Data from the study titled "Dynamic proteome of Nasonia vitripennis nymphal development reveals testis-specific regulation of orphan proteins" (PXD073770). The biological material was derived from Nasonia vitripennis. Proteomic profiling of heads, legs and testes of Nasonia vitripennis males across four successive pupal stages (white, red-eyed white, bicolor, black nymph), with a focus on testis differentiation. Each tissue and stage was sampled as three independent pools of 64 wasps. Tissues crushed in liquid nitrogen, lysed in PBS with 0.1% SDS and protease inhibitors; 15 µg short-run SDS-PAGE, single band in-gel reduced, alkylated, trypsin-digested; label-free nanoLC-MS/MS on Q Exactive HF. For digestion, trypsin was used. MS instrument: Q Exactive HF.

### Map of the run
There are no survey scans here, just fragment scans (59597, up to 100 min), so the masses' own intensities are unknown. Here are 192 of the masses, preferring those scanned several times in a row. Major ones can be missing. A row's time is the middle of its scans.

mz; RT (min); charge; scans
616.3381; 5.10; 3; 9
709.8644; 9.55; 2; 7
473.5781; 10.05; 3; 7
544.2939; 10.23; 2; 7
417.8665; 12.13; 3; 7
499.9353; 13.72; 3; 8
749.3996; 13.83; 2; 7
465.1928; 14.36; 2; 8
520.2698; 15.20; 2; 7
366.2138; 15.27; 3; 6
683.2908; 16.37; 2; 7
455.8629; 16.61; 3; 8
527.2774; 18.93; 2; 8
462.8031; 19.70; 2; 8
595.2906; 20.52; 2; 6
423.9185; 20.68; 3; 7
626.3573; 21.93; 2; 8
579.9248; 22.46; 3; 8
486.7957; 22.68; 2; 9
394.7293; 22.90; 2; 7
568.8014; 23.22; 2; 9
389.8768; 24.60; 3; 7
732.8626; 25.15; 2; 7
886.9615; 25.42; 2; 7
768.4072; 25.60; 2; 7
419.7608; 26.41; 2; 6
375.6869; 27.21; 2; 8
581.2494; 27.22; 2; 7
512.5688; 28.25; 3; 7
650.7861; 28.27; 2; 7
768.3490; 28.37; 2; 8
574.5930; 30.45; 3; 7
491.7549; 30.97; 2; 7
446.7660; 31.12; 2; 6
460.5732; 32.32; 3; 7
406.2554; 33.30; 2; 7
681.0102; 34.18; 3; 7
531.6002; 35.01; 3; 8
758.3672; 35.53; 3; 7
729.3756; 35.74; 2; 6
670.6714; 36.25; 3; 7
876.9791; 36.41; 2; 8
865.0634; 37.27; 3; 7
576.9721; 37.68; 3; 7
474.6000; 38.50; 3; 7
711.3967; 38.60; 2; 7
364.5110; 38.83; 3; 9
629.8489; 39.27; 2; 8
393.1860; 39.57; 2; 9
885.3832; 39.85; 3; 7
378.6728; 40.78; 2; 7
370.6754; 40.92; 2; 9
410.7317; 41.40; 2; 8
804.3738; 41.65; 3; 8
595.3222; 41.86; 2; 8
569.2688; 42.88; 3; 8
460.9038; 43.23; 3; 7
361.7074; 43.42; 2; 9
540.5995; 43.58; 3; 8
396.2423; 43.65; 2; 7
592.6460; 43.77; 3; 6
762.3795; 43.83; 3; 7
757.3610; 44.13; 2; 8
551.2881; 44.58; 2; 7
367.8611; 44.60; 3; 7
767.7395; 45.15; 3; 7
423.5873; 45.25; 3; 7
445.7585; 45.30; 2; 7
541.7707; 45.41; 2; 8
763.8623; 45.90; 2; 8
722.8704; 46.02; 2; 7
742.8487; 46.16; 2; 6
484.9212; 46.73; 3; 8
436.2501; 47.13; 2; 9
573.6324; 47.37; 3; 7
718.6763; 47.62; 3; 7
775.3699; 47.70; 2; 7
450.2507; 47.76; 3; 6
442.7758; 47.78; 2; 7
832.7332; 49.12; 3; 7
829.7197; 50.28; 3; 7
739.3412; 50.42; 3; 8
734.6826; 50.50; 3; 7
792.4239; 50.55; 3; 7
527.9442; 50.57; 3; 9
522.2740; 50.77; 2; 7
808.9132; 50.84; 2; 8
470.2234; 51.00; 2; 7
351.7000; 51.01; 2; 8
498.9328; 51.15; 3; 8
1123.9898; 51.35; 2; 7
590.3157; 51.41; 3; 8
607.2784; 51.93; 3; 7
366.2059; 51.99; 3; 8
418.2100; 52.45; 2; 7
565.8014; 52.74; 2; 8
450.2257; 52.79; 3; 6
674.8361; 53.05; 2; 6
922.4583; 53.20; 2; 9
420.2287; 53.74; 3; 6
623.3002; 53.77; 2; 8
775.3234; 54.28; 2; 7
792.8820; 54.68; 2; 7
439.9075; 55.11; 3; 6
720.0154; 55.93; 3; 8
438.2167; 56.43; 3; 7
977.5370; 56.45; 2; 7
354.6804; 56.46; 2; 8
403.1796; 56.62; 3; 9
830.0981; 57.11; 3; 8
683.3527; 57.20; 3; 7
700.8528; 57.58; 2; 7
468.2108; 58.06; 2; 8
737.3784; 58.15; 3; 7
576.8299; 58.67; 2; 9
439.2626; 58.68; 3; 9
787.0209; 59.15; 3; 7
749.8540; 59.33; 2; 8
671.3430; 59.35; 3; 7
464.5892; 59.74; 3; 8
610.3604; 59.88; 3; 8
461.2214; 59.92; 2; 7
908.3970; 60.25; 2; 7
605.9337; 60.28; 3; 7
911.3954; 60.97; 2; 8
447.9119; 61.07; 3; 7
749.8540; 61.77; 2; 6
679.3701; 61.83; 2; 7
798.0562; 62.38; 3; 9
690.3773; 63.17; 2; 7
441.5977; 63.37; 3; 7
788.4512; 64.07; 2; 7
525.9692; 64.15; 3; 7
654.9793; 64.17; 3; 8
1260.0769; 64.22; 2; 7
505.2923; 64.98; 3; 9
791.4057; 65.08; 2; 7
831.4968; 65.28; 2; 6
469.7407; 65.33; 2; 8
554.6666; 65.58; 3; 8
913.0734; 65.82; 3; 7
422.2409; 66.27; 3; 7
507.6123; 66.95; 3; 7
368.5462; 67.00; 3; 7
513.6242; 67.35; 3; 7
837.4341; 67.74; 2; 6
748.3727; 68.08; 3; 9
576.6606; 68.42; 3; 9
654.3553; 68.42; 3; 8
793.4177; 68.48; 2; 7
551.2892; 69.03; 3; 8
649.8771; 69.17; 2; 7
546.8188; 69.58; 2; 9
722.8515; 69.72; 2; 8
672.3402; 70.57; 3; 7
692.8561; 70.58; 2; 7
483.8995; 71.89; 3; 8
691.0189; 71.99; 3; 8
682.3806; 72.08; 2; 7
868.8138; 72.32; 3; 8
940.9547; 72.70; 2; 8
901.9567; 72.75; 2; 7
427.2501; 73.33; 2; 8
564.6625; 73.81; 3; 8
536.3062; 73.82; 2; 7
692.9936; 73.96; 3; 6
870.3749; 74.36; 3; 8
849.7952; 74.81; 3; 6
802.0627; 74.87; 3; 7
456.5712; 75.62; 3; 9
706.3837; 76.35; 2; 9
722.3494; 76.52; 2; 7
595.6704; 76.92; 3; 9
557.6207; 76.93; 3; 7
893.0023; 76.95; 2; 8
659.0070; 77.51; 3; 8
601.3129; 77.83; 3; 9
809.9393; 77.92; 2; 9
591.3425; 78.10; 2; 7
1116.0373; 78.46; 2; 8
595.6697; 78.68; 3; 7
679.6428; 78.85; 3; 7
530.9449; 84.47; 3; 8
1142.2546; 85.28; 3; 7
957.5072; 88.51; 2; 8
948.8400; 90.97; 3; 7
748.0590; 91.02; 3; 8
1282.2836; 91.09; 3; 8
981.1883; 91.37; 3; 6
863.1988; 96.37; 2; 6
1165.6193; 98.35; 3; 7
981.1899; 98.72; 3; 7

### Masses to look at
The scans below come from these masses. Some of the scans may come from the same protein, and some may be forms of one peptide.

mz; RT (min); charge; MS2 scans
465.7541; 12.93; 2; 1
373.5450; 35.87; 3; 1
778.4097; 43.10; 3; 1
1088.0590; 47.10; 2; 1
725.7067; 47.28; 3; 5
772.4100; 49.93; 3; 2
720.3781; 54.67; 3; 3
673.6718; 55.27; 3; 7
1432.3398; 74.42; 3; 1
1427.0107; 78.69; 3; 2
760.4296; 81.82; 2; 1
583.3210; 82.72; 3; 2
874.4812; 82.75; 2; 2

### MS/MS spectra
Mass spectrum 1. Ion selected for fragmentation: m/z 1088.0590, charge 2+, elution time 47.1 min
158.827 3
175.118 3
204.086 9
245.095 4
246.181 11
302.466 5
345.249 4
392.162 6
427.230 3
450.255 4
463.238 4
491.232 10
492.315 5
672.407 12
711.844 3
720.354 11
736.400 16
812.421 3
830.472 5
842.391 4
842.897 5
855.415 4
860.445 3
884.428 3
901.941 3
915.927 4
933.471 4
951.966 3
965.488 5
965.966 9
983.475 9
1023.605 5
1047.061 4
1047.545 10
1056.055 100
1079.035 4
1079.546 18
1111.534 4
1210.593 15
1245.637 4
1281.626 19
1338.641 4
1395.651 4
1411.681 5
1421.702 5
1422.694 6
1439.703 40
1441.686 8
Explained peaks:
- 246.18: y2 +VK
- 345.25: y3 +V
- 492.32: y4 +F
- 736.40: y6 +PM[Oxidation]
- 450.26: b4
- 855.42: b7 +FEE
- 983.48: b8 +Q
- 1111.53: b9 +Q
- 1210.59: b10 +V
- 1281.63: b11 +A
- 1338.64: b12 +G
- 1439.70: b13 +T
- 720.35: b13²⁺
- 842.39: b15²⁺ +PM[Oxidation]
- 915.93: b16²⁺ +F
- 672.41: y6-CH4SO
- 830.47: y8-CH4SO
- 1047.55: y10-NH3
- 1421.70: b13-H2O
- 1422.69: b13-NH3
- 711.84: b13-NH3²⁺
- 1056.06: p-CH4SO²⁺
- 1079.04: p-H2O²⁺
- 1079.55: p-NH3²⁺
- 245.10: PM[Oxidation] internal
- 392.16: PM[Oxidation]F internal
- 427.23: QQVA internal
- 491.23: PM[Oxidation]FV internal
- 842.90: b15²⁺ isotope
Assignment: RGHVFEEQQVAGTPM[Oxidation]FVVK
Confidence: near certain
From: Tr-type G domain-containing protein (A0A7M7G7I0)

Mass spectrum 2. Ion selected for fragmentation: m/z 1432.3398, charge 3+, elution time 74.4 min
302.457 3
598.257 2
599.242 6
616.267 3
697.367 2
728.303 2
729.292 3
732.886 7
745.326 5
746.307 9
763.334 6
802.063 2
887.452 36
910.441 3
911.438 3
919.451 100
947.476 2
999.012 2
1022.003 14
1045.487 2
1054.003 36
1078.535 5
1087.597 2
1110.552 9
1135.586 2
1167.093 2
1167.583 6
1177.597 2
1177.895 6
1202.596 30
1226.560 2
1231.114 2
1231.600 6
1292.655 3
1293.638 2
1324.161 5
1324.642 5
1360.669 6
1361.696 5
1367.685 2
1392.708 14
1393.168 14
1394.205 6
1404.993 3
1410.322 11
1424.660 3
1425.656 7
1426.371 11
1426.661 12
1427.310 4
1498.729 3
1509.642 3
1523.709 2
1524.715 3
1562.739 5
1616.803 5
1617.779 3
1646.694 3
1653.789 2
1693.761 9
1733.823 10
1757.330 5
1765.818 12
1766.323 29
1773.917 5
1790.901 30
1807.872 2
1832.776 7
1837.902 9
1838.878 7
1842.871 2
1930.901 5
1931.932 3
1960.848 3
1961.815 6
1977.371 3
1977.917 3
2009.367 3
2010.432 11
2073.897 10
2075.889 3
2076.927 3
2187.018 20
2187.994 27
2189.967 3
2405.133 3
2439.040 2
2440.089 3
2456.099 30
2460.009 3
Explained peaks:
- 697.37: y12²⁺
- 732.89: y13²⁺ +A
- 1837.90: y16 +PM[Oxidation]E
- 919.45: y16²⁺
- 1054.00: y19²⁺ +PGD
- 1110.55: y20²⁺ +L
- 1167.09: y21²⁺ +I
- 1231.11: y22²⁺ +Q
- 1324.16: y23²⁺ +W
- 1392.71: y24²⁺ +H
- 1523.71: y26²⁺ +FD
- 1765.82: y30²⁺
- 616.27: b7
- 763.33: b8 +F
- 1509.64: b14
- 1646.69: b15 +H
- 1832.78: b16 +W
- 1960.85: b17 +Q
- 2073.90: b18 +I
- 2187.02: b19 +L
- 2456.10: b22 +PGD
- 887.45: y16-CH4SO²⁺
- 910.44: y16-H2O²⁺
- 1022.00: y19-CH4SO²⁺
- 1045.49: y19-NH3²⁺
- 1757.33: y30-NH3²⁺
- 598.26: b7-H2O
- 599.24: b7-NH3
- 745.33: b8-H2O
- 746.31: b8-NH3
- 2439.04: b22-NH3
- 1425.66: p-H2O³⁺
- 1766.32: y30²⁺ isotope
Assignment: SNTGGQAFPQC[Carbamidomethyl]VFDHWQILPGDPM[Oxidation]EAGTRPHQVVQDTR isolated at M+2
Confidence: toss-up
Not ruled out: SNTGGQAFPQC[Carbamidomethyl]VFDHWQ[Deamidated]ILPGDPM[Oxidation]EAGTRPHQVVQDTR isolated at M+1 - long shot
From: Tr-type G domain-containing protein (A0A7M7G7I0)

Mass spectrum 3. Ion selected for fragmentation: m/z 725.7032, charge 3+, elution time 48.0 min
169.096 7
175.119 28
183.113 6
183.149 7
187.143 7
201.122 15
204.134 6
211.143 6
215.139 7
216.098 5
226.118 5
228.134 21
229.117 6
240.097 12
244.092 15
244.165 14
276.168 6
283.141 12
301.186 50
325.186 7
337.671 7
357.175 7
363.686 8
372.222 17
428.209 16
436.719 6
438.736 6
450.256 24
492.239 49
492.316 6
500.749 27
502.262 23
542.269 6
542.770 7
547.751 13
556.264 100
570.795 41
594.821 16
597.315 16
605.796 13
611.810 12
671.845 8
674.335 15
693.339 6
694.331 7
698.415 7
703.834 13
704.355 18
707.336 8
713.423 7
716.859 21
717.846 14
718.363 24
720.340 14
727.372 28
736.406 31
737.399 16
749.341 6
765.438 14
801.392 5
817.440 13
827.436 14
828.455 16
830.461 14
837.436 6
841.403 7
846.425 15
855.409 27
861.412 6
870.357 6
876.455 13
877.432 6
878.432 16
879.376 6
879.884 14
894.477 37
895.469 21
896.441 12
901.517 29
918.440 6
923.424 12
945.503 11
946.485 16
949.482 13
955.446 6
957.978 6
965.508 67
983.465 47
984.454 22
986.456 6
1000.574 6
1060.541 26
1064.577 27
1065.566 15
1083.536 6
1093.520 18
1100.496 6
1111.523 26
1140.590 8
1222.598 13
The same neutral mass as scan 1, in a different charge state. The peaks in common include that scan's b4, b7, b8, b9, y4 and y6.
Explained peaks:
- 492.32: y4
- 736.41: y6 +PM[Oxidation]
- 894.48: y8 +GT
- 965.51: y9 +A
- 1064.58: y10 +V
- 450.26: b4
- 597.32: b5 +F
- 363.69: b6²⁺ +E
- 855.41: b7 +E
- 428.21: b7²⁺
- 983.47: b8 +Q
- 492.24: b8²⁺
- 1111.52: b9 +Q
- 556.26: b9²⁺
- 605.80: b10²⁺ +V
- 876.46: y8-H2O
- 877.43: y8-NH3
- 438.74: y8-H2O²⁺
- 1000.57: y10-CH4SO
- 716.86: y13-NH3²⁺
- 1093.52: b9-H2O
- 547.75: b9-NH3²⁺
- 1083.54: a9
- 228.13: VAG internal
Assignment: RGHVFEEQQVAGTPM[Oxidation]FVVK
Confidence: near certain
From: Tr-type G domain-containing protein (A0A7M7G7I0)

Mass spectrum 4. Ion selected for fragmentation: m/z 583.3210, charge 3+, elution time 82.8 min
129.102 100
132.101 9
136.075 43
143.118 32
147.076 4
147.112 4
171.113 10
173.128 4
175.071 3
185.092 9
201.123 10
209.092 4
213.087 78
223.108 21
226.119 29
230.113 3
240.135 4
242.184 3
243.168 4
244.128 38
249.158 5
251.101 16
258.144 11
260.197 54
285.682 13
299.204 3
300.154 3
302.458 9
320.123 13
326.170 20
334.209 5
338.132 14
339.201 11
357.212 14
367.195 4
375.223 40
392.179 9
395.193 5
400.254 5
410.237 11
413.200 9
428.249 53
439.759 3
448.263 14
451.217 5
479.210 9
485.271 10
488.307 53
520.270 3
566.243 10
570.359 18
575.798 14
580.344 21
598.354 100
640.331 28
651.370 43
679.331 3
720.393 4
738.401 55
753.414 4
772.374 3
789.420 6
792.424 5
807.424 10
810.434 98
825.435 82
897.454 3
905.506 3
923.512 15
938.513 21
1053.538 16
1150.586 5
Explained peaks:
- 132.10: y1 +L
- 260.20: y2 +K
- 375.22: y3 +D
- 488.31: y4 +L
- 651.37: y5 +Y
- 738.40: y6 +S
- 825.44: y7 +S
- 938.51: y8 +L
- 1053.54: y9 +D
- 1150.59: y10 +P
- 575.80: y10²⁺
- 789.42: y14²⁺
- 171.11: b2 +GL
- 299.20: b3 +K
- 428.25: b4 +E
- 485.27: b5 +G
- 598.35: b6 +L
- 810.43: b8 +PD
- 923.51: b9 +L
- 242.18: y2-H2O
- 243.17: y2-NH3
- 357.21: y3-H2O
- 720.39: y6-H2O
- 807.42: y7-H2O
- 410.24: b4-H2O
- 580.34: b6-H2O
- 339.20: b7-H2O²⁺
- 792.42: b8-H2O
- 905.51: b9-H2O
- 143.12: a2
- 400.25: a4
- 570.36: a6
- 147.08: SS-CO internal
- 173.13: LS-CO internal
- 175.07: SS internal
- 185.09: PD-CO internal
- 201.12: LS internal
- 213.09: PD internal
- 223.11: SY-CO internal
- 240.14: KE-H2O internal
- 244.13: DK internal
- 251.10: SY internal
- 258.14: KE internal
- 300.15: EGL internal
- 320.12: SSY-H2O internal
- 326.17: LPD internal
- 338.13: SSY internal
- 392.18: YLD internal
- 413.20: PDLS internal
- 451.22: LSSY internal
- 479.21: SYLD internal
- 136.08: Imm-Y
Assignment: GLKEGLPDLSSYLDKL
Confidence: near certain
From: Tr-type G domain-containing protein (A0A7M7G7I0)

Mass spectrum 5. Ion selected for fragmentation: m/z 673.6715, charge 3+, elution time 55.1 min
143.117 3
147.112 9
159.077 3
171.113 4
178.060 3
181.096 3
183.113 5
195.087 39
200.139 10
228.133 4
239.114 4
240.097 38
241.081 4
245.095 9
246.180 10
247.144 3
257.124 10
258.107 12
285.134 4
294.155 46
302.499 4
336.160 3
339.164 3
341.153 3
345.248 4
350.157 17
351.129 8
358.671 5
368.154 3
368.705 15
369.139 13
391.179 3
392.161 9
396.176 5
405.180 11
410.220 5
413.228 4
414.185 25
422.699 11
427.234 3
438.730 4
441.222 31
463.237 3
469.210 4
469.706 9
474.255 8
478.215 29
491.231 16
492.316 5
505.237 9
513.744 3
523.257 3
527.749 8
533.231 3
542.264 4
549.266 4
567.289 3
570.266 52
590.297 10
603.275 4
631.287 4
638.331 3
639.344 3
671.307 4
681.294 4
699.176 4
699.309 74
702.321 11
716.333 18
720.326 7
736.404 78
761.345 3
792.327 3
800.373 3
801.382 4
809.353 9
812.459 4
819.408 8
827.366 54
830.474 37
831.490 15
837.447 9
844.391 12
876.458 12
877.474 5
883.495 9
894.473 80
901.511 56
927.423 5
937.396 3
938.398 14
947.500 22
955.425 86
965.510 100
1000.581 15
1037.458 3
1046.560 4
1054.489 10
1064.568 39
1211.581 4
Relative to scan 3, the neutral mass is about 156.10 Da lighter. Recurring here: scan 3's y4, y6, y8, y9 and y10. Shifted by that mass, divided by the ion's charge: scan 3's b4 to 294.16 (b3 here), b5 to 441.22 (b4 here), b7 to 699.31 (b6 here), b7²⁺ to 350.16 (b6²⁺ here), b8 to 827.37 (b7 here).
Explained peaks:
- 147.11: y1 +K
- 246.18: y2 +V
- 345.25: y3 +V
- 492.32: y4 +F
- 639.34: y5 +M[Oxidation]
- 736.40: y6 +P
- 368.71: y6²⁺
- 837.45: y7 +T
- 894.47: y8 +G
- 965.51: y9 +A
- 1064.57: y10 +V
- 195.09: b2 +GH
- 294.16: b3 +V
- 441.22: b4 +F
- 570.27: b5 +E
- 699.31: b6 +E
- 350.16: b6²⁺
- 827.37: b7 +Q
- 414.19: b7²⁺
- 955.43: b8 +Q
- 478.22: b8²⁺
- 1054.49: b9 +V
- 527.75: b9²⁺
- 410.22: y7-H2O²⁺
- 830.47: y8-CH4SO
- 876.46: y8-H2O
- 438.73: y8-H2O²⁺
- 901.51: y9-CH4SO
- 947.50: y9-H2O
- 474.26: y9-H2O²⁺
- 1000.58: y10-CH4SO
- 1046.56: y10-H2O
- 681.29: b6-H2O
- 341.15: b6-H2O²⁺
- 809.35: b7-H2O
- 405.18: b7-H2O²⁺
- 938.40: b8-NH3
- 469.21: b8-H2O²⁺
- 469.71: b8-NH3²⁺
- 1037.46: b9-NH3
- 413.23: a4
- 671.31: a6
- 927.42: a8
- 143.12: VA-CO internal
- 159.08: GT internal
- 171.11: VA internal
- 200.14: QV-CO internal
- 228.13: QV internal
- 240.10: EQ-H2O internal
- 245.10: PM[Oxidation] internal
- 247.14: VF internal
- 257.12: QQ internal
- 258.11: EQ internal
- 392.16: PM[Oxidation]F internal
- 491.23: PM[Oxidation]FV internal
- 590.30: PM[Oxidation]FVV internal
Assignment: GHVFEEQQVAGTPM[Oxidation]FVVK
Confidence: near certain
From: Tr-type G domain-containing protein (A0A7M7G7I0)

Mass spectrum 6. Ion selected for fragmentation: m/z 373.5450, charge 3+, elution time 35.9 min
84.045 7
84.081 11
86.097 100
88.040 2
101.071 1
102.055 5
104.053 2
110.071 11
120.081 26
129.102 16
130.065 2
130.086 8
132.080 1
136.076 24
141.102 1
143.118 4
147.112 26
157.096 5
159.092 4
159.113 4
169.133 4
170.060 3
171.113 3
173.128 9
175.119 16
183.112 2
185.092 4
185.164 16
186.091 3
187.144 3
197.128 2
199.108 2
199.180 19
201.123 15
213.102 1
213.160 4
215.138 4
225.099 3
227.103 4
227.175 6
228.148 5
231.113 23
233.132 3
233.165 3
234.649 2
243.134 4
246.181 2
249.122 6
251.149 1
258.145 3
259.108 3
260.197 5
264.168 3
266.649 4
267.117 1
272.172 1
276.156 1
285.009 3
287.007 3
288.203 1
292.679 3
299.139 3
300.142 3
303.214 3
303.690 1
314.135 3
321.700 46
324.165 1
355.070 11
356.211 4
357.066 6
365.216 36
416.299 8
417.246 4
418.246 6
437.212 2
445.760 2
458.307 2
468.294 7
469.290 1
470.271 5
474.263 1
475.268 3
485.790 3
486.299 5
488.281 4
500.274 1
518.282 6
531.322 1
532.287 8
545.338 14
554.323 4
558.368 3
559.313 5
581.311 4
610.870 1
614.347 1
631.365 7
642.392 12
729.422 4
Explained peaks:
- 175.12: y1 +R
- 303.21: y2 +K
- 416.30: y3 +I
- 545.34: y4 +E
- 642.39: y5 +P
- 321.70: y5²⁺
- 729.42: y6 +S
- 365.22: y6²⁺
- 264.17: y4-H2O²⁺
- 356.21: y6-H2O²⁺
- 259.11: b2-H2O
- 102.06: a1
- 249.12: a2
- 157.10: SP-CO internal
- 173.13: IS-CO internal
- 183.11: IS-H2O internal
- 185.09: SP internal
- 199.11: PE-CO internal
- 201.12: IS internal
- 215.14: EI-CO internal
- 227.10: PE internal
- 243.13: EI internal
- 314.14: SPE internal
- 84.05: Imm-E-H2O
- 84.08: Imm-K-NH3
- 86.10: Imm-L/I
- 120.08: Imm-F
Assignment: EFISPEIKR
Confidence: near certain
From: Protein arginine N-methyltransferase (100115766, A0A7M7G5J0)

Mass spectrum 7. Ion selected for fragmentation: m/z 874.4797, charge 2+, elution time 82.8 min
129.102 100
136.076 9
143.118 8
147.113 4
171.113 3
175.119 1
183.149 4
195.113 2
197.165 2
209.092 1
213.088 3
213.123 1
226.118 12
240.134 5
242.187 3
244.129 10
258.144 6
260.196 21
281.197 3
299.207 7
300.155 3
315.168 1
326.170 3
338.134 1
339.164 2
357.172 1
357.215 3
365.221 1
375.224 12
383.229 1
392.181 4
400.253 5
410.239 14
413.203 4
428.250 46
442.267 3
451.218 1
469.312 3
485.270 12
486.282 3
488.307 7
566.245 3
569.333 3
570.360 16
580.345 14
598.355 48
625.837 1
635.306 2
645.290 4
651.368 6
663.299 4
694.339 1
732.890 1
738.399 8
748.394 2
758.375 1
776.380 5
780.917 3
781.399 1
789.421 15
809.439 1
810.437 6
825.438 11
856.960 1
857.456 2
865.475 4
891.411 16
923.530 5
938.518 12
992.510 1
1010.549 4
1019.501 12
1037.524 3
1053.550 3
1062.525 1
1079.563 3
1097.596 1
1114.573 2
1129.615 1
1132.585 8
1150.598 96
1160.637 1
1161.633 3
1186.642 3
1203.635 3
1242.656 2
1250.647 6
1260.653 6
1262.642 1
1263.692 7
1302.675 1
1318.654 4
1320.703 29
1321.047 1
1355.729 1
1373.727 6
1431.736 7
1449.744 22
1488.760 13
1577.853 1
Same neutral mass as scan 4, in a different charge state and at about the same time. The peaks in common include that scan's y4, y5, y6, y7, y8, y9, y10 and y14²⁺.
Explained peaks:
- 260.20: y2 +KL
- 375.22: y3 +D
- 488.31: y4 +L
- 651.37: y5 +Y
- 738.40: y6 +S
- 825.44: y7 +S
- 938.52: y8 +L
- 1053.55: y9 +D
- 1150.60: y10 +P
- 1263.69: y11 +L
- 1320.70: y12 +G
- 1449.74: y13 +E
- 1577.85: y14 +K
- 789.42: y14²⁺
- 171.11: b2 +GL
- 299.21: b3 +K
- 428.25: b4 +E
- 485.27: b5 +G
- 598.36: b6 +L
- 810.44: b8 +PD
- 923.53: b9 +L
- 1010.55: b10 +S
- 1097.60: b11 +S
- 1260.65: b12 +Y
- 1373.73: b13 +L
- 1488.76: b14 +D
- 242.19: y2-H2O
- 357.22: y3-H2O
- 1132.59: y10-H2O
- 1302.68: y12-H2O
- 1431.74: y13-H2O
- 780.92: y14-NH3²⁺
- 281.20: b3-H2O
- 410.24: b4-H2O
- 580.35: b6-H2O
- 1079.56: b11-H2O
- 1355.73: b13-H2O
- 143.12: a2
- 400.25: a4
- 570.36: a6
- 865.48: p-H2O²⁺
- 213.09: PD internal
- 240.13: KE-H2O internal
- 244.13: DK internal
- 258.14: KE internal
- 300.16: EGL internal
- 315.17: KEG internal
- 326.17: LPD internal
- 338.13: SSY internal
- 392.18: YLD internal
- 413.20: PDLS internal
- 451.22: LSSY internal
- 663.30: PDLSSY internal
- 136.08: Imm-Y
Assignment: GLKEGLPDLSSYLDKL
Confidence: near certain
From: Tr-type G domain-containing protein (A0A7M7G7I0)

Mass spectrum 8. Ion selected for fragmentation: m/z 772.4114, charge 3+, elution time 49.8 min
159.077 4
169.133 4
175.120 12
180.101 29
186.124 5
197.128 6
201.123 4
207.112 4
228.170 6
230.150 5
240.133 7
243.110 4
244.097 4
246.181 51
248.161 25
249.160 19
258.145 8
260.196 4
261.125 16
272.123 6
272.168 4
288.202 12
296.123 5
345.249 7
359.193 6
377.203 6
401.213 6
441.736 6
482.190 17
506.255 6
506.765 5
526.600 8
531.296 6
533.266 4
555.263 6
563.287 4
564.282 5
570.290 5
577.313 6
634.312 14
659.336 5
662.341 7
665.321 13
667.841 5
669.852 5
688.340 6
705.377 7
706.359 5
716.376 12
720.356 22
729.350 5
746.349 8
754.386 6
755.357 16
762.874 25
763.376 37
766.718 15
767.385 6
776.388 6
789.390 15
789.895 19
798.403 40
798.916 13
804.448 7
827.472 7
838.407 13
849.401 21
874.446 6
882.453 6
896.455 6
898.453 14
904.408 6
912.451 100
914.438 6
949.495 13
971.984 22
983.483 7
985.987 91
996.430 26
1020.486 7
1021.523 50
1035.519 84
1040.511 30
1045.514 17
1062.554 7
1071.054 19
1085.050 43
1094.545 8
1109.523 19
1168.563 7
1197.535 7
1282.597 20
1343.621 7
Against scan 1, the neutral mass is about 140.11 Da heavier. Shared peaks include that scan's y2 and y3. Moved by the same mass, divided by the ion's charge: scan 1's b15²⁺ to 912.45 (b16²⁺ here), b16²⁺ to 985.99 (b17²⁺ here).
Explained peaks:
- 246.18: y2 +VK
- 345.25: y3 +V
- 882.45: b7
- 441.74: b7²⁺
- 506.26: b8²⁺ +E
- 570.29: b9²⁺ +Q
- 634.31: b10²⁺ +Q
- 798.40: b14²⁺
- 912.45: b16²⁺ +PM
- 985.99: b17²⁺ +F
- 1035.52: b18²⁺ +V
- 1085.05: b19²⁺ +V
- 228.17: y2-H2O
- 896.46: y16-NH3²⁺
- 1071.05: y19-H2O²⁺
- 789.39: b14-H2O²⁺
- 789.90: b14-NH3²⁺
- 838.41: b15-NH3²⁺
- 766.72: p-NH3³⁺
- 159.08: GT internal
Assignment: RRGHVFEEQQVAGTPMFVVK
Confidence: very likely
From: Tr-type G domain-containing protein (A0A7M7G7I0)
Another precursor seems to contribute: TTSFLM[Oxidation]EPTM[Oxidation]VEK/2 at m/z 773.36, with y6 720.36, y7 849.40, y8 996.43, y9 1109.52, y11 1343.62

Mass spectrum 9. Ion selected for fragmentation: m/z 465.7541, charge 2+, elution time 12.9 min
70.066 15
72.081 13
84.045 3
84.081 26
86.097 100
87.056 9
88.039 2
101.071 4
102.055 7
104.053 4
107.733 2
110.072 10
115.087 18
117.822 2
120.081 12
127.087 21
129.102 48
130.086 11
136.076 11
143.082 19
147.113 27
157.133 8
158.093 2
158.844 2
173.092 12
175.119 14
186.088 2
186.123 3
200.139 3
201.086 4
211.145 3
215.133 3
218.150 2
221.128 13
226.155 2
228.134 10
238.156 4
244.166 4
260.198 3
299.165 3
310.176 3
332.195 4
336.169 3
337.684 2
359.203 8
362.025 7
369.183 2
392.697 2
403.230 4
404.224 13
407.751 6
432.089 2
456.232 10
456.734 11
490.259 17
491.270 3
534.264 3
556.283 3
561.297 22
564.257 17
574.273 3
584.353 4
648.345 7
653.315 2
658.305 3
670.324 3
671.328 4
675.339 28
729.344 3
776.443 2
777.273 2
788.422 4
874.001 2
Explained peaks:
- 147.11: y1 +K
- 218.15: y2 +A
- 332.20: y3 +N
- 403.23: y4 +A
- 490.26: y5 +S
- 561.30: y6 +A
- 675.34: y7 +N
- 788.42: y8 +L
- 143.08: b2 +AA
- 129.10: y1-H2O
- 130.09: y1-NH3
- 200.14: y2-H2O
- 658.31: y7-NH3
- 238.16: b3-H2O
- 115.09: a2
- 84.08: Imm-K-NH3
- 86.10: Imm-L/I
- 87.06: Imm-N
Assignment: AALNASANAK
Confidence: near certain
From: Protein arginine N-methyltransferase (100115766, A0A7M7G5J0)

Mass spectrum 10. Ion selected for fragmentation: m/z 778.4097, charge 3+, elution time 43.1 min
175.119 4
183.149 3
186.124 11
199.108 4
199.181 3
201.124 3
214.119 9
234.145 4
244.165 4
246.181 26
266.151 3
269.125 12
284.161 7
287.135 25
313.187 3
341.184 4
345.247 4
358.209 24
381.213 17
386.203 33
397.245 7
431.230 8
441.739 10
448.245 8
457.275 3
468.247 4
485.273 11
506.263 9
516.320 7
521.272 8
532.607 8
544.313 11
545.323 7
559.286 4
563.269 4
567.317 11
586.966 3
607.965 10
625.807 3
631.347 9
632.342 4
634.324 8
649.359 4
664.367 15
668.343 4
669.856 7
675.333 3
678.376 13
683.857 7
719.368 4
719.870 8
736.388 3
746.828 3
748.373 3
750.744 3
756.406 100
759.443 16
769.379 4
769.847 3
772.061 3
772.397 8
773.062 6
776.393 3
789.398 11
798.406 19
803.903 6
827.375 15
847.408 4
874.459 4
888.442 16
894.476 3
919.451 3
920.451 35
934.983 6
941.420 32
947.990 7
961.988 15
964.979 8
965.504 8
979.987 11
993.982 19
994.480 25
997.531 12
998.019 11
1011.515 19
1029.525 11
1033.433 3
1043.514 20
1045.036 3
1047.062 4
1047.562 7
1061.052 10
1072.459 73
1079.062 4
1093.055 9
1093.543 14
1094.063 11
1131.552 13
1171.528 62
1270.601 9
Explained peaks:
- 246.18: y2 +VK
- 345.25: y3 +V
- 894.48: y8
- 965.50: y9 +A
- 441.74: b7²⁺
- 1011.52: b8 +E
- 506.26: b8²⁺
- 634.32: b10²⁺ +QQ
- 683.86: b11²⁺ +V
- 719.37: b12²⁺ +A
- 798.41: b14²⁺ +GT
- 920.45: b16²⁺ +PM[Oxidation]
- 993.98: b17²⁺ +F
- 1043.51: b18²⁺ +V
- 1093.06: b19²⁺ +V
- 1047.56: y10-NH3
- 1079.06: y19-H2O²⁺
- 994.48: b8-NH3
- 625.81: b10-NH3²⁺
- 675.33: b11-NH3²⁺
- 789.40: b14-H2O²⁺
- 756.41: p-CH4SO³⁺
- 772.06: p-NH3³⁺
- 719.87: b12²⁺ isotope
- 772.40: p-NH3³⁺ isotope
Assignment: RRGHVFEEQQVAGTPM[Oxidation]FVVK isolated at M+2
Confidence: near certain
From: Tr-type G domain-containing protein (A0A7M7G7I0)

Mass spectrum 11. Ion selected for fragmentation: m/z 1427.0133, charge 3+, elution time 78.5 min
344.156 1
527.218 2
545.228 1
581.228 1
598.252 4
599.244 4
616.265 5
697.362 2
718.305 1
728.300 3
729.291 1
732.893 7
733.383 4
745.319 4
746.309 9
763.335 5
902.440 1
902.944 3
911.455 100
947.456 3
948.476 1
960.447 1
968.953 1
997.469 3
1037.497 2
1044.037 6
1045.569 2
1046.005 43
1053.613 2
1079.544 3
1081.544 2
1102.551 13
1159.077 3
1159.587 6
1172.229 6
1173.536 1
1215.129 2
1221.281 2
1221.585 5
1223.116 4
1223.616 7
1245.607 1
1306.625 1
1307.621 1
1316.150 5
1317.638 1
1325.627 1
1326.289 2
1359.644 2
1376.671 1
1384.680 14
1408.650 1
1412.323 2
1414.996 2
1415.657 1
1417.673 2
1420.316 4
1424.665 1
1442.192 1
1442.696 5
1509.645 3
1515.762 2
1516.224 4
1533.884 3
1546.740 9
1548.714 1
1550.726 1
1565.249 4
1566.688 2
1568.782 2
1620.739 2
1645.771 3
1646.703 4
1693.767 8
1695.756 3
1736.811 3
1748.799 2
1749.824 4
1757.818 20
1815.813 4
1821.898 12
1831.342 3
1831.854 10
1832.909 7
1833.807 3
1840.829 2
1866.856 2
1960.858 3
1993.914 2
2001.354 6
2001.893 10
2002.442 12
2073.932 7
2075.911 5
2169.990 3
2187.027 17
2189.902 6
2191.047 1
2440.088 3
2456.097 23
Explained peaks:
- 1079.54: y9
- 697.36: y12²⁺ +GTR
- 732.89: y13²⁺ +A
- 1821.90: y16 +PME
- 911.46: y16²⁺
- 968.95: y17²⁺ +D
- 1993.91: y18 +G
- 997.47: y18²⁺
- 1046.01: y19²⁺ +P
- 1102.55: y20²⁺ +L
- 1159.08: y21²⁺ +I
- 1223.12: y22²⁺ +Q
- 1316.15: y23²⁺ +W
- 1384.68: y24²⁺ +H
- 1442.19: y25²⁺ +D
- 1515.76: y26²⁺ +F
- 1565.25: y27²⁺ +V
- 1757.82: y30²⁺ +PQC[Carbamidomethyl]
- 1831.34: y31²⁺ +F
- 1866.86: y32²⁺ +A
- 1325.63: y35³⁺ +GGQ
- 545.23: b6
- 616.27: b7 +A
- 763.34: b8 +F
- 1509.65: b14
- 1646.70: b15 +H
- 1960.86: b17 +WQ
- 2073.93: b18 +I
- 2187.03: b19 +L
- 2456.10: b22 +PGD
- 1376.67: y12-NH3
- 902.44: y16-H2O²⁺
- 902.94: y16-NH3²⁺
- 960.45: y17-NH3²⁺
- 1037.50: y19-NH3²⁺
- 1307.62: y23-NH3²⁺
- 1748.80: y30-H2O²⁺
- 527.22: b6-H2O
- 598.25: b7-H2O
- 599.24: b7-NH3
- 745.32: b8-H2O
- 746.31: b8-NH3
- 2169.99: b19-NH3
- 1420.32: p-H2O³⁺
- 344.16: TGGQ internal
- 1159.59: y21²⁺ isotope
- 1223.62: y22²⁺ isotope
- 1442.70: y25²⁺ isotope
- 1831.85: y31²⁺ isotope
Assignment: SNTGGQAFPQC[Carbamidomethyl]VFDHWQILPGDPMEAGTRPHQVVQDTR isolated at M+2
Confidence: very likely
From: Tr-type G domain-containing protein (A0A7M7G7I0)

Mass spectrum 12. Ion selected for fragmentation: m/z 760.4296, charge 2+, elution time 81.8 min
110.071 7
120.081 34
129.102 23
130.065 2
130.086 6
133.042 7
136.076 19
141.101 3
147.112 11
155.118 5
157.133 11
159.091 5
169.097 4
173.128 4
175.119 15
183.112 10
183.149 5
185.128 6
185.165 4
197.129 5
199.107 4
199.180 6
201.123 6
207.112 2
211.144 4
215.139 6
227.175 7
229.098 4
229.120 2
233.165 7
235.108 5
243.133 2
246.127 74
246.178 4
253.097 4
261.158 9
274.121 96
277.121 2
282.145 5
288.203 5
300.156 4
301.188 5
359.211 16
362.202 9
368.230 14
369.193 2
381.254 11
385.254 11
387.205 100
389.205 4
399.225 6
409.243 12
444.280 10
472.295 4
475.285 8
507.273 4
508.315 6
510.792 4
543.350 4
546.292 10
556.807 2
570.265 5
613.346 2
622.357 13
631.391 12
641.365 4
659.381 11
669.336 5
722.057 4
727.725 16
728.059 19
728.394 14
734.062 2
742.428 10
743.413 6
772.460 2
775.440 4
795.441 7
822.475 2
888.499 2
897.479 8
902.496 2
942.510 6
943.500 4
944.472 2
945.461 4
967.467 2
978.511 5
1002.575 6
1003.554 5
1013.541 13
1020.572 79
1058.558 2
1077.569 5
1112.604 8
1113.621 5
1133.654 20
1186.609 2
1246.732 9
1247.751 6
Explained peaks:
- 147.11: y1 +K
- 261.16: y2 +N
- 362.20: y3 +T
- 475.29: y4 +I
- 622.36: y5 +F
- 822.48: y7 +TV
- 1020.57: y9 +PT
- 510.79: y9²⁺
- 1133.65: y10 +I
- 1246.73: y11 +I
- 274.12: b2 +C[Carbamidomethyl]L
- 387.21: b3 +I
- 129.10: y1-H2O
- 130.09: y1-NH3
- 1003.55: y9-NH3
- 369.19: b3-H2O
- 133.04: a1
- 246.13: a2
- 359.21: a3
- 173.13: TV-CO internal
- 183.11: TV-H2O internal
- 183.15: IP-CO internal
- 197.13: IT-H2O internal
- 199.11: PT internal
- 199.18: LI-CO internal
- 201.12: TV internal
- 211.14: IP internal
- 215.14: IT internal
- 227.18: LI internal
- 282.15: PTT-H2O internal
- 300.16: PTT internal
- 399.23: PTTV internal
- 546.29: PTTVF internal
- 120.08: Imm-F
Assignment: C[Carbamidomethyl]LIIPTTVFITNK
Confidence: near certain
From: Protein arginine N-methyltransferase (100115766, A0A7M7G5J0)

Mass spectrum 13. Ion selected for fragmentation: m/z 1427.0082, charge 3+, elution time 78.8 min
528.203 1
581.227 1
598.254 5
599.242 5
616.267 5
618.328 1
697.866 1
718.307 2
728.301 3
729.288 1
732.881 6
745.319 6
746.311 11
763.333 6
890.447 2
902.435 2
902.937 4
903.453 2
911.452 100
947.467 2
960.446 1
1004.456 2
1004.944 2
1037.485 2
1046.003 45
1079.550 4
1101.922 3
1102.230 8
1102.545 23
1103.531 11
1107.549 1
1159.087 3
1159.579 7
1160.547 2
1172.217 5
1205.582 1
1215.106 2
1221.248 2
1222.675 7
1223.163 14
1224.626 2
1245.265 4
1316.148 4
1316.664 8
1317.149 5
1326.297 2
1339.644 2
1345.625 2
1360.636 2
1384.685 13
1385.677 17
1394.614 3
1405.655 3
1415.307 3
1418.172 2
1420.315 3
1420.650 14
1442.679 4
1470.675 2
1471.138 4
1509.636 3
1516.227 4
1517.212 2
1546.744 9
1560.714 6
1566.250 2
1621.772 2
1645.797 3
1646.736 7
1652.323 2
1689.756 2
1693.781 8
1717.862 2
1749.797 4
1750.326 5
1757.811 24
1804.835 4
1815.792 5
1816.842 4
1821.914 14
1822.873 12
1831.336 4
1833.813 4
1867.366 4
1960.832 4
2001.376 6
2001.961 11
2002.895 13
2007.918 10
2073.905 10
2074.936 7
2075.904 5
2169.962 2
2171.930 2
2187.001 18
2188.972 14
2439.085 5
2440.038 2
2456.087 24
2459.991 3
Explained peaks:
- 618.33: y5
- 1079.55: y9
- 732.88: y13²⁺
- 1821.91: y16 +PME
- 911.45: y16²⁺
- 1046.00: y19²⁺ +PGD
- 1102.55: y20²⁺ +L
- 1159.09: y21²⁺ +I
- 1316.15: y23²⁺ +WQ
- 1384.69: y24²⁺ +H
- 1757.81: y30²⁺
- 616.27: b7
- 763.33: b8 +F
- 1394.61: b13
- 1509.64: b14 +D
- 1960.83: b17 +HWQ
- 2073.91: b18 +I
- 2187.00: b19 +L
- 2456.09: b22 +PGD
- 1471.14: b27²⁺
- 902.44: y16-H2O²⁺
- 902.94: y16-NH3²⁺
- 960.45: y17-NH3²⁺
- 1822.87: y31-NH3²⁺
- 528.20: b6-NH3
- 598.25: b7-H2O
- 599.24: b7-NH3
- 745.32: b8-H2O
- 746.31: b8-NH3
- 2169.96: b19-NH3
- 2439.09: b22-NH3
- 1420.32: p-H2O³⁺
- 1420.65: p-NH3³⁺
- 1159.58: y21²⁺ isotope
Assignment: SNTGGQAFPQC[Carbamidomethyl]VFDHWQILPGDPMEAGTRPHQVVQDTR isolated at M+2
Confidence: very likely
From: Tr-type G domain-containing protein (A0A7M7G7I0)

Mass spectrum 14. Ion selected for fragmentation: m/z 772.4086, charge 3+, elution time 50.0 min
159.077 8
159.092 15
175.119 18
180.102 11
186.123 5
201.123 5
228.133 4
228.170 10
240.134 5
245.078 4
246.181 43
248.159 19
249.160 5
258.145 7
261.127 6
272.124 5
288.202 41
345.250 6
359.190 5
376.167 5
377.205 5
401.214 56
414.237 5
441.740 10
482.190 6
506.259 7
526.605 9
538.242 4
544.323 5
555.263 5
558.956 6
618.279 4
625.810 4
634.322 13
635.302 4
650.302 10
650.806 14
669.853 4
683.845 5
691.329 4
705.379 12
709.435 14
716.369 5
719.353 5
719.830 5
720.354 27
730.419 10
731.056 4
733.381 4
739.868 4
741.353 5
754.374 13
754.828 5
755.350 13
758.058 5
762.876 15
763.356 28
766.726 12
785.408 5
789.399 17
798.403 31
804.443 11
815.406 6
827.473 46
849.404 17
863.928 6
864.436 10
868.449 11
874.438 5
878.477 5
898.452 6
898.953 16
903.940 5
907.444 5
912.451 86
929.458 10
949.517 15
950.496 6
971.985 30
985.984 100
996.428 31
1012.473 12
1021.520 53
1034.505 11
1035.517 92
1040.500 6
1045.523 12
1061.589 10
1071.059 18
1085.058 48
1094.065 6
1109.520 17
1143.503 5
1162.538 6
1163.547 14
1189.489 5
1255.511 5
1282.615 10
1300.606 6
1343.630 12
Same precursor as scan 8 and at about the same time. Recurring here: that scan's b10²⁺, b14²⁺, b16²⁺, b17²⁺, b18²⁺, b19²⁺, y2 and y3.
Explained peaks:
- 246.18: y2 +VK
- 345.25: y3 +V
- 878.48: y8
- 949.52: y9 +A
- 441.74: b7²⁺
- 506.26: b8²⁺ +E
- 634.32: b10²⁺ +QQ
- 683.85: b11²⁺ +V
- 798.40: b14²⁺ +AGT
- 912.45: b16²⁺ +PM
- 985.98: b17²⁺ +F
- 1035.52: b18²⁺ +V
- 1085.06: b19²⁺ +V
- 228.17: y2-H2O
- 804.44: y7-NH3
- 1071.06: y19-H2O²⁺
- 625.81: b10-NH3²⁺
- 789.40: b14-H2O²⁺
- 903.94: b16-NH3²⁺
- 766.73: p-NH3³⁺
- 228.13: VAG internal
- 376.17: PMF internal
Assignment: RRGHVFEEQQVAGTPMFVVK
Confidence: near certain
From: Tr-type G domain-containing protein (A0A7M7G7I0)

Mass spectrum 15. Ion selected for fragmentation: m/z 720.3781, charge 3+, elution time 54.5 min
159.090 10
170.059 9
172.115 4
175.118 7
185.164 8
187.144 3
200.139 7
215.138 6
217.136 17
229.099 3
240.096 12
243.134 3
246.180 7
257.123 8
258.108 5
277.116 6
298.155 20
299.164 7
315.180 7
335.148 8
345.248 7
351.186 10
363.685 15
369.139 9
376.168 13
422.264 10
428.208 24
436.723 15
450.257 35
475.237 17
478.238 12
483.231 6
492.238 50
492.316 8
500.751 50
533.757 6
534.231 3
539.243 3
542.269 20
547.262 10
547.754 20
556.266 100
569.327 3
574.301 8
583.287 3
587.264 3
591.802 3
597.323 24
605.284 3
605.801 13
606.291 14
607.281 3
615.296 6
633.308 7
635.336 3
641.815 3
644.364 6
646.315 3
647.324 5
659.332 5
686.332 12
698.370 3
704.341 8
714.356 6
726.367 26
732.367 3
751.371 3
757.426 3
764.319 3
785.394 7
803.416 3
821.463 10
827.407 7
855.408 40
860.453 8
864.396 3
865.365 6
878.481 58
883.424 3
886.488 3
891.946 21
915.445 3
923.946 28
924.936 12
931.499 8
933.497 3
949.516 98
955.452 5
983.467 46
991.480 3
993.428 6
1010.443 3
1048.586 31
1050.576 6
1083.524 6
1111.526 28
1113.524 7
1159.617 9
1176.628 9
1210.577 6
Against scan 3, the neutral mass is about 15.98 Da lighter. Recurring here: scan 3's b7, b7²⁺, b8, b8²⁺, b9, b9²⁺, b10²⁺ and y4. Shifted by that mass: that scan's y9 to 949.52, y10 to 1048.59.
Explained peaks:
- 246.18: y2 +VK
- 345.25: y3 +V
- 492.32: y4 +F
- 821.46: y7 +TPM
- 878.48: y8 +G
- 949.52: y9 +A
- 1048.59: y10 +V
- 1176.63: y11 +Q
- 351.19: b3 +RGH
- 450.26: b4 +V
- 597.32: b5 +F
- 299.16: b5²⁺
- 726.37: b6 +E
- 363.69: b6²⁺
- 855.41: b7 +E
- 428.21: b7²⁺
- 983.47: b8 +Q
- 492.24: b8²⁺
- 1111.53: b9 +Q
- 556.27: b9²⁺
- 1210.58: b10 +V
- 605.80: b10²⁺
- 931.50: y9-H2O
- 1159.62: y11-NH3
- 483.23: b8-H2O²⁺
- 547.26: b9-H2O²⁺
- 547.75: b9-NH3²⁺
- 422.26: a4
- 569.33: a5
- 698.37: a6
- 1083.52: a9
- 229.10: PM internal
- 240.10: EQ-H2O internal
- 257.12: QQ internal
- 258.11: EQ internal
- 277.12: FE internal
- 376.17: PMF internal
- 475.24: PMFV internal
- 574.30: PMFVV internal
Assignment: RGHVFEEQQVAGTPMFVVK
Confidence: very likely
From: Tr-type G domain-containing protein (A0A7M7G7I0)

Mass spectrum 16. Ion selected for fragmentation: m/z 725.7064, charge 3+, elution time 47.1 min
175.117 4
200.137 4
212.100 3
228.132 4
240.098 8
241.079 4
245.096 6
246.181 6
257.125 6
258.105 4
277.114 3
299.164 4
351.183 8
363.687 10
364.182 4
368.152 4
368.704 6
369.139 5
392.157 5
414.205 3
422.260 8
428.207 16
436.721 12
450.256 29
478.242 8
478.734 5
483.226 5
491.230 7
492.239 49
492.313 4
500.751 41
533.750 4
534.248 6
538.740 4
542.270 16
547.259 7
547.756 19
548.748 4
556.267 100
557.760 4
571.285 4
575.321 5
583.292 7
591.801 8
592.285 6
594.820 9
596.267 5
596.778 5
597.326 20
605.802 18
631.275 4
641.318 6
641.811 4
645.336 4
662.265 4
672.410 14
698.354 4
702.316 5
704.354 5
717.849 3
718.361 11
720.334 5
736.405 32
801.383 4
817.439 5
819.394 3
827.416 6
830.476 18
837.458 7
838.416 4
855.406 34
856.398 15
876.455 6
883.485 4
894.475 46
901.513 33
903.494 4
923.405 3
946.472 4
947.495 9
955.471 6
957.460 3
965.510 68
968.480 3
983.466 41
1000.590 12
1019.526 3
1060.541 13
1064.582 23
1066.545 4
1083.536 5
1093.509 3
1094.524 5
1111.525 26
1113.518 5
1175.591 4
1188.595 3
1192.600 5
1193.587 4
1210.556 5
Same neutral mass as scan 1, in a different charge state and at about the same time. The peaks in common include that scan's b4, b7, b8, b9, y2, y4 and y6.
Explained peaks:
- 246.18: y2 +VK
- 492.31: y4 +FV
- 736.41: y6 +PM[Oxidation]
- 368.70: y6²⁺
- 837.46: y7 +T
- 894.48: y8 +G
- 965.51: y9 +A
- 1064.58: y10 +V
- 351.18: b3 +RGH
- 450.26: b4 +V
- 597.33: b5 +F
- 299.16: b5²⁺
- 363.69: b6²⁺ +E
- 855.41: b7 +E
- 428.21: b7²⁺
- 983.47: b8 +Q
- 492.24: b8²⁺
- 1111.53: b9 +Q
- 556.27: b9²⁺
- 605.80: b10²⁺ +V
- 641.32: b11²⁺ +A
- 672.41: y6-CH4SO
- 830.48: y8-CH4SO
- 876.46: y8-H2O
- 901.51: y9-CH4SO
- 947.50: y9-H2O
- 483.23: b8-H2O²⁺
- 1093.51: b9-H2O
- 547.26: b9-H2O²⁺
- 547.76: b9-NH3²⁺
- 1192.60: b10-H2O
- 422.26: a4
- 827.42: a7
- 955.47: a8
- 1083.54: a9
- 200.14: QV-CO internal
- 228.13: QV internal
- 245.10: PM[Oxidation] internal
- 257.13: QQ internal
- 491.23: PM[Oxidation]FV internal
Assignment: RGHVFEEQQVAGTPM[Oxidation]FVVK
Confidence: near certain
From: Tr-type G domain-containing protein (A0A7M7G7I0)

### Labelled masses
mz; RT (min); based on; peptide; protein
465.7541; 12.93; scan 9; AALNASANAK; Protein arginine N-methyltransferase (A0A7M7G5J0)
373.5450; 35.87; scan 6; EFISPEIKR; Protein arginine N-methyltransferase (A0A7M7G5J0)
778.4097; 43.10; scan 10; RRGHVFEEQQVAGTPM[Oxidation]FVVK isolated at M+2; Tr-type G domain-containing protein (A0A7M7G7I0)
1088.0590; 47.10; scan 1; RGHVFEEQQVAGTPM[Oxidation]FVVK; Tr-type G domain-containing protein (A0A7M7G7I0)
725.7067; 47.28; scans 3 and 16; RGHVFEEQQVAGTPM[Oxidation]FVVK; Tr-type G domain-containing protein (A0A7M7G7I0)
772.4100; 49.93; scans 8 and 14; RRGHVFEEQQVAGTPMFVVK; Tr-type G domain-containing protein (A0A7M7G7I0)
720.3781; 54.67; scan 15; RGHVFEEQQVAGTPMFVVK; Tr-type G domain-containing protein (A0A7M7G7I0)
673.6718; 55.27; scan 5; GHVFEEQQVAGTPM[Oxidation]FVVK; Tr-type G domain-containing protein (A0A7M7G7I0)
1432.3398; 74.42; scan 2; SNTGGQAFPQC[Carbamidomethyl]VFDHWQILPGDPM[Oxidation]EAGTRPHQVVQDTR isolated at M+2 (uncertain); Tr-type G domain-containing protein (A0A7M7G7I0)
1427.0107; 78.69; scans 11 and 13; SNTGGQAFPQC[Carbamidomethyl]VFDHWQILPGDPMEAGTRPHQVVQDTR isolated at M+2; Tr-type G domain-containing protein (A0A7M7G7I0)
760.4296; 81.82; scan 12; C[Carbamidomethyl]LIIPTTVFITNK; Protein arginine N-methyltransferase (A0A7M7G5J0)
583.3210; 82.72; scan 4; GLKEGLPDLSSYLDKL; Tr-type G domain-containing protein (A0A7M7G7I0)
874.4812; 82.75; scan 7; GLKEGLPDLSSYLDKL; Tr-type G domain-containing protein (A0A7M7G7I0)

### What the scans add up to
- Scans 1, 2, 3, 4, 5, 7, 8, 10, 11, 13, 14, 15 and 16: 5 peptides of Tr-type G domain-containing protein (A0A7M7G7I0). These scans cover residues 752-771, 788-825 and 829-844 of its 844 residues.
- Scans 6, 9 and 12: 3 peptides of Protein arginine N-methyltransferase (100115766, A0A7M7G5J0). These scans cover residues 46-54, 219-231 and 365-374 of its 628 residues.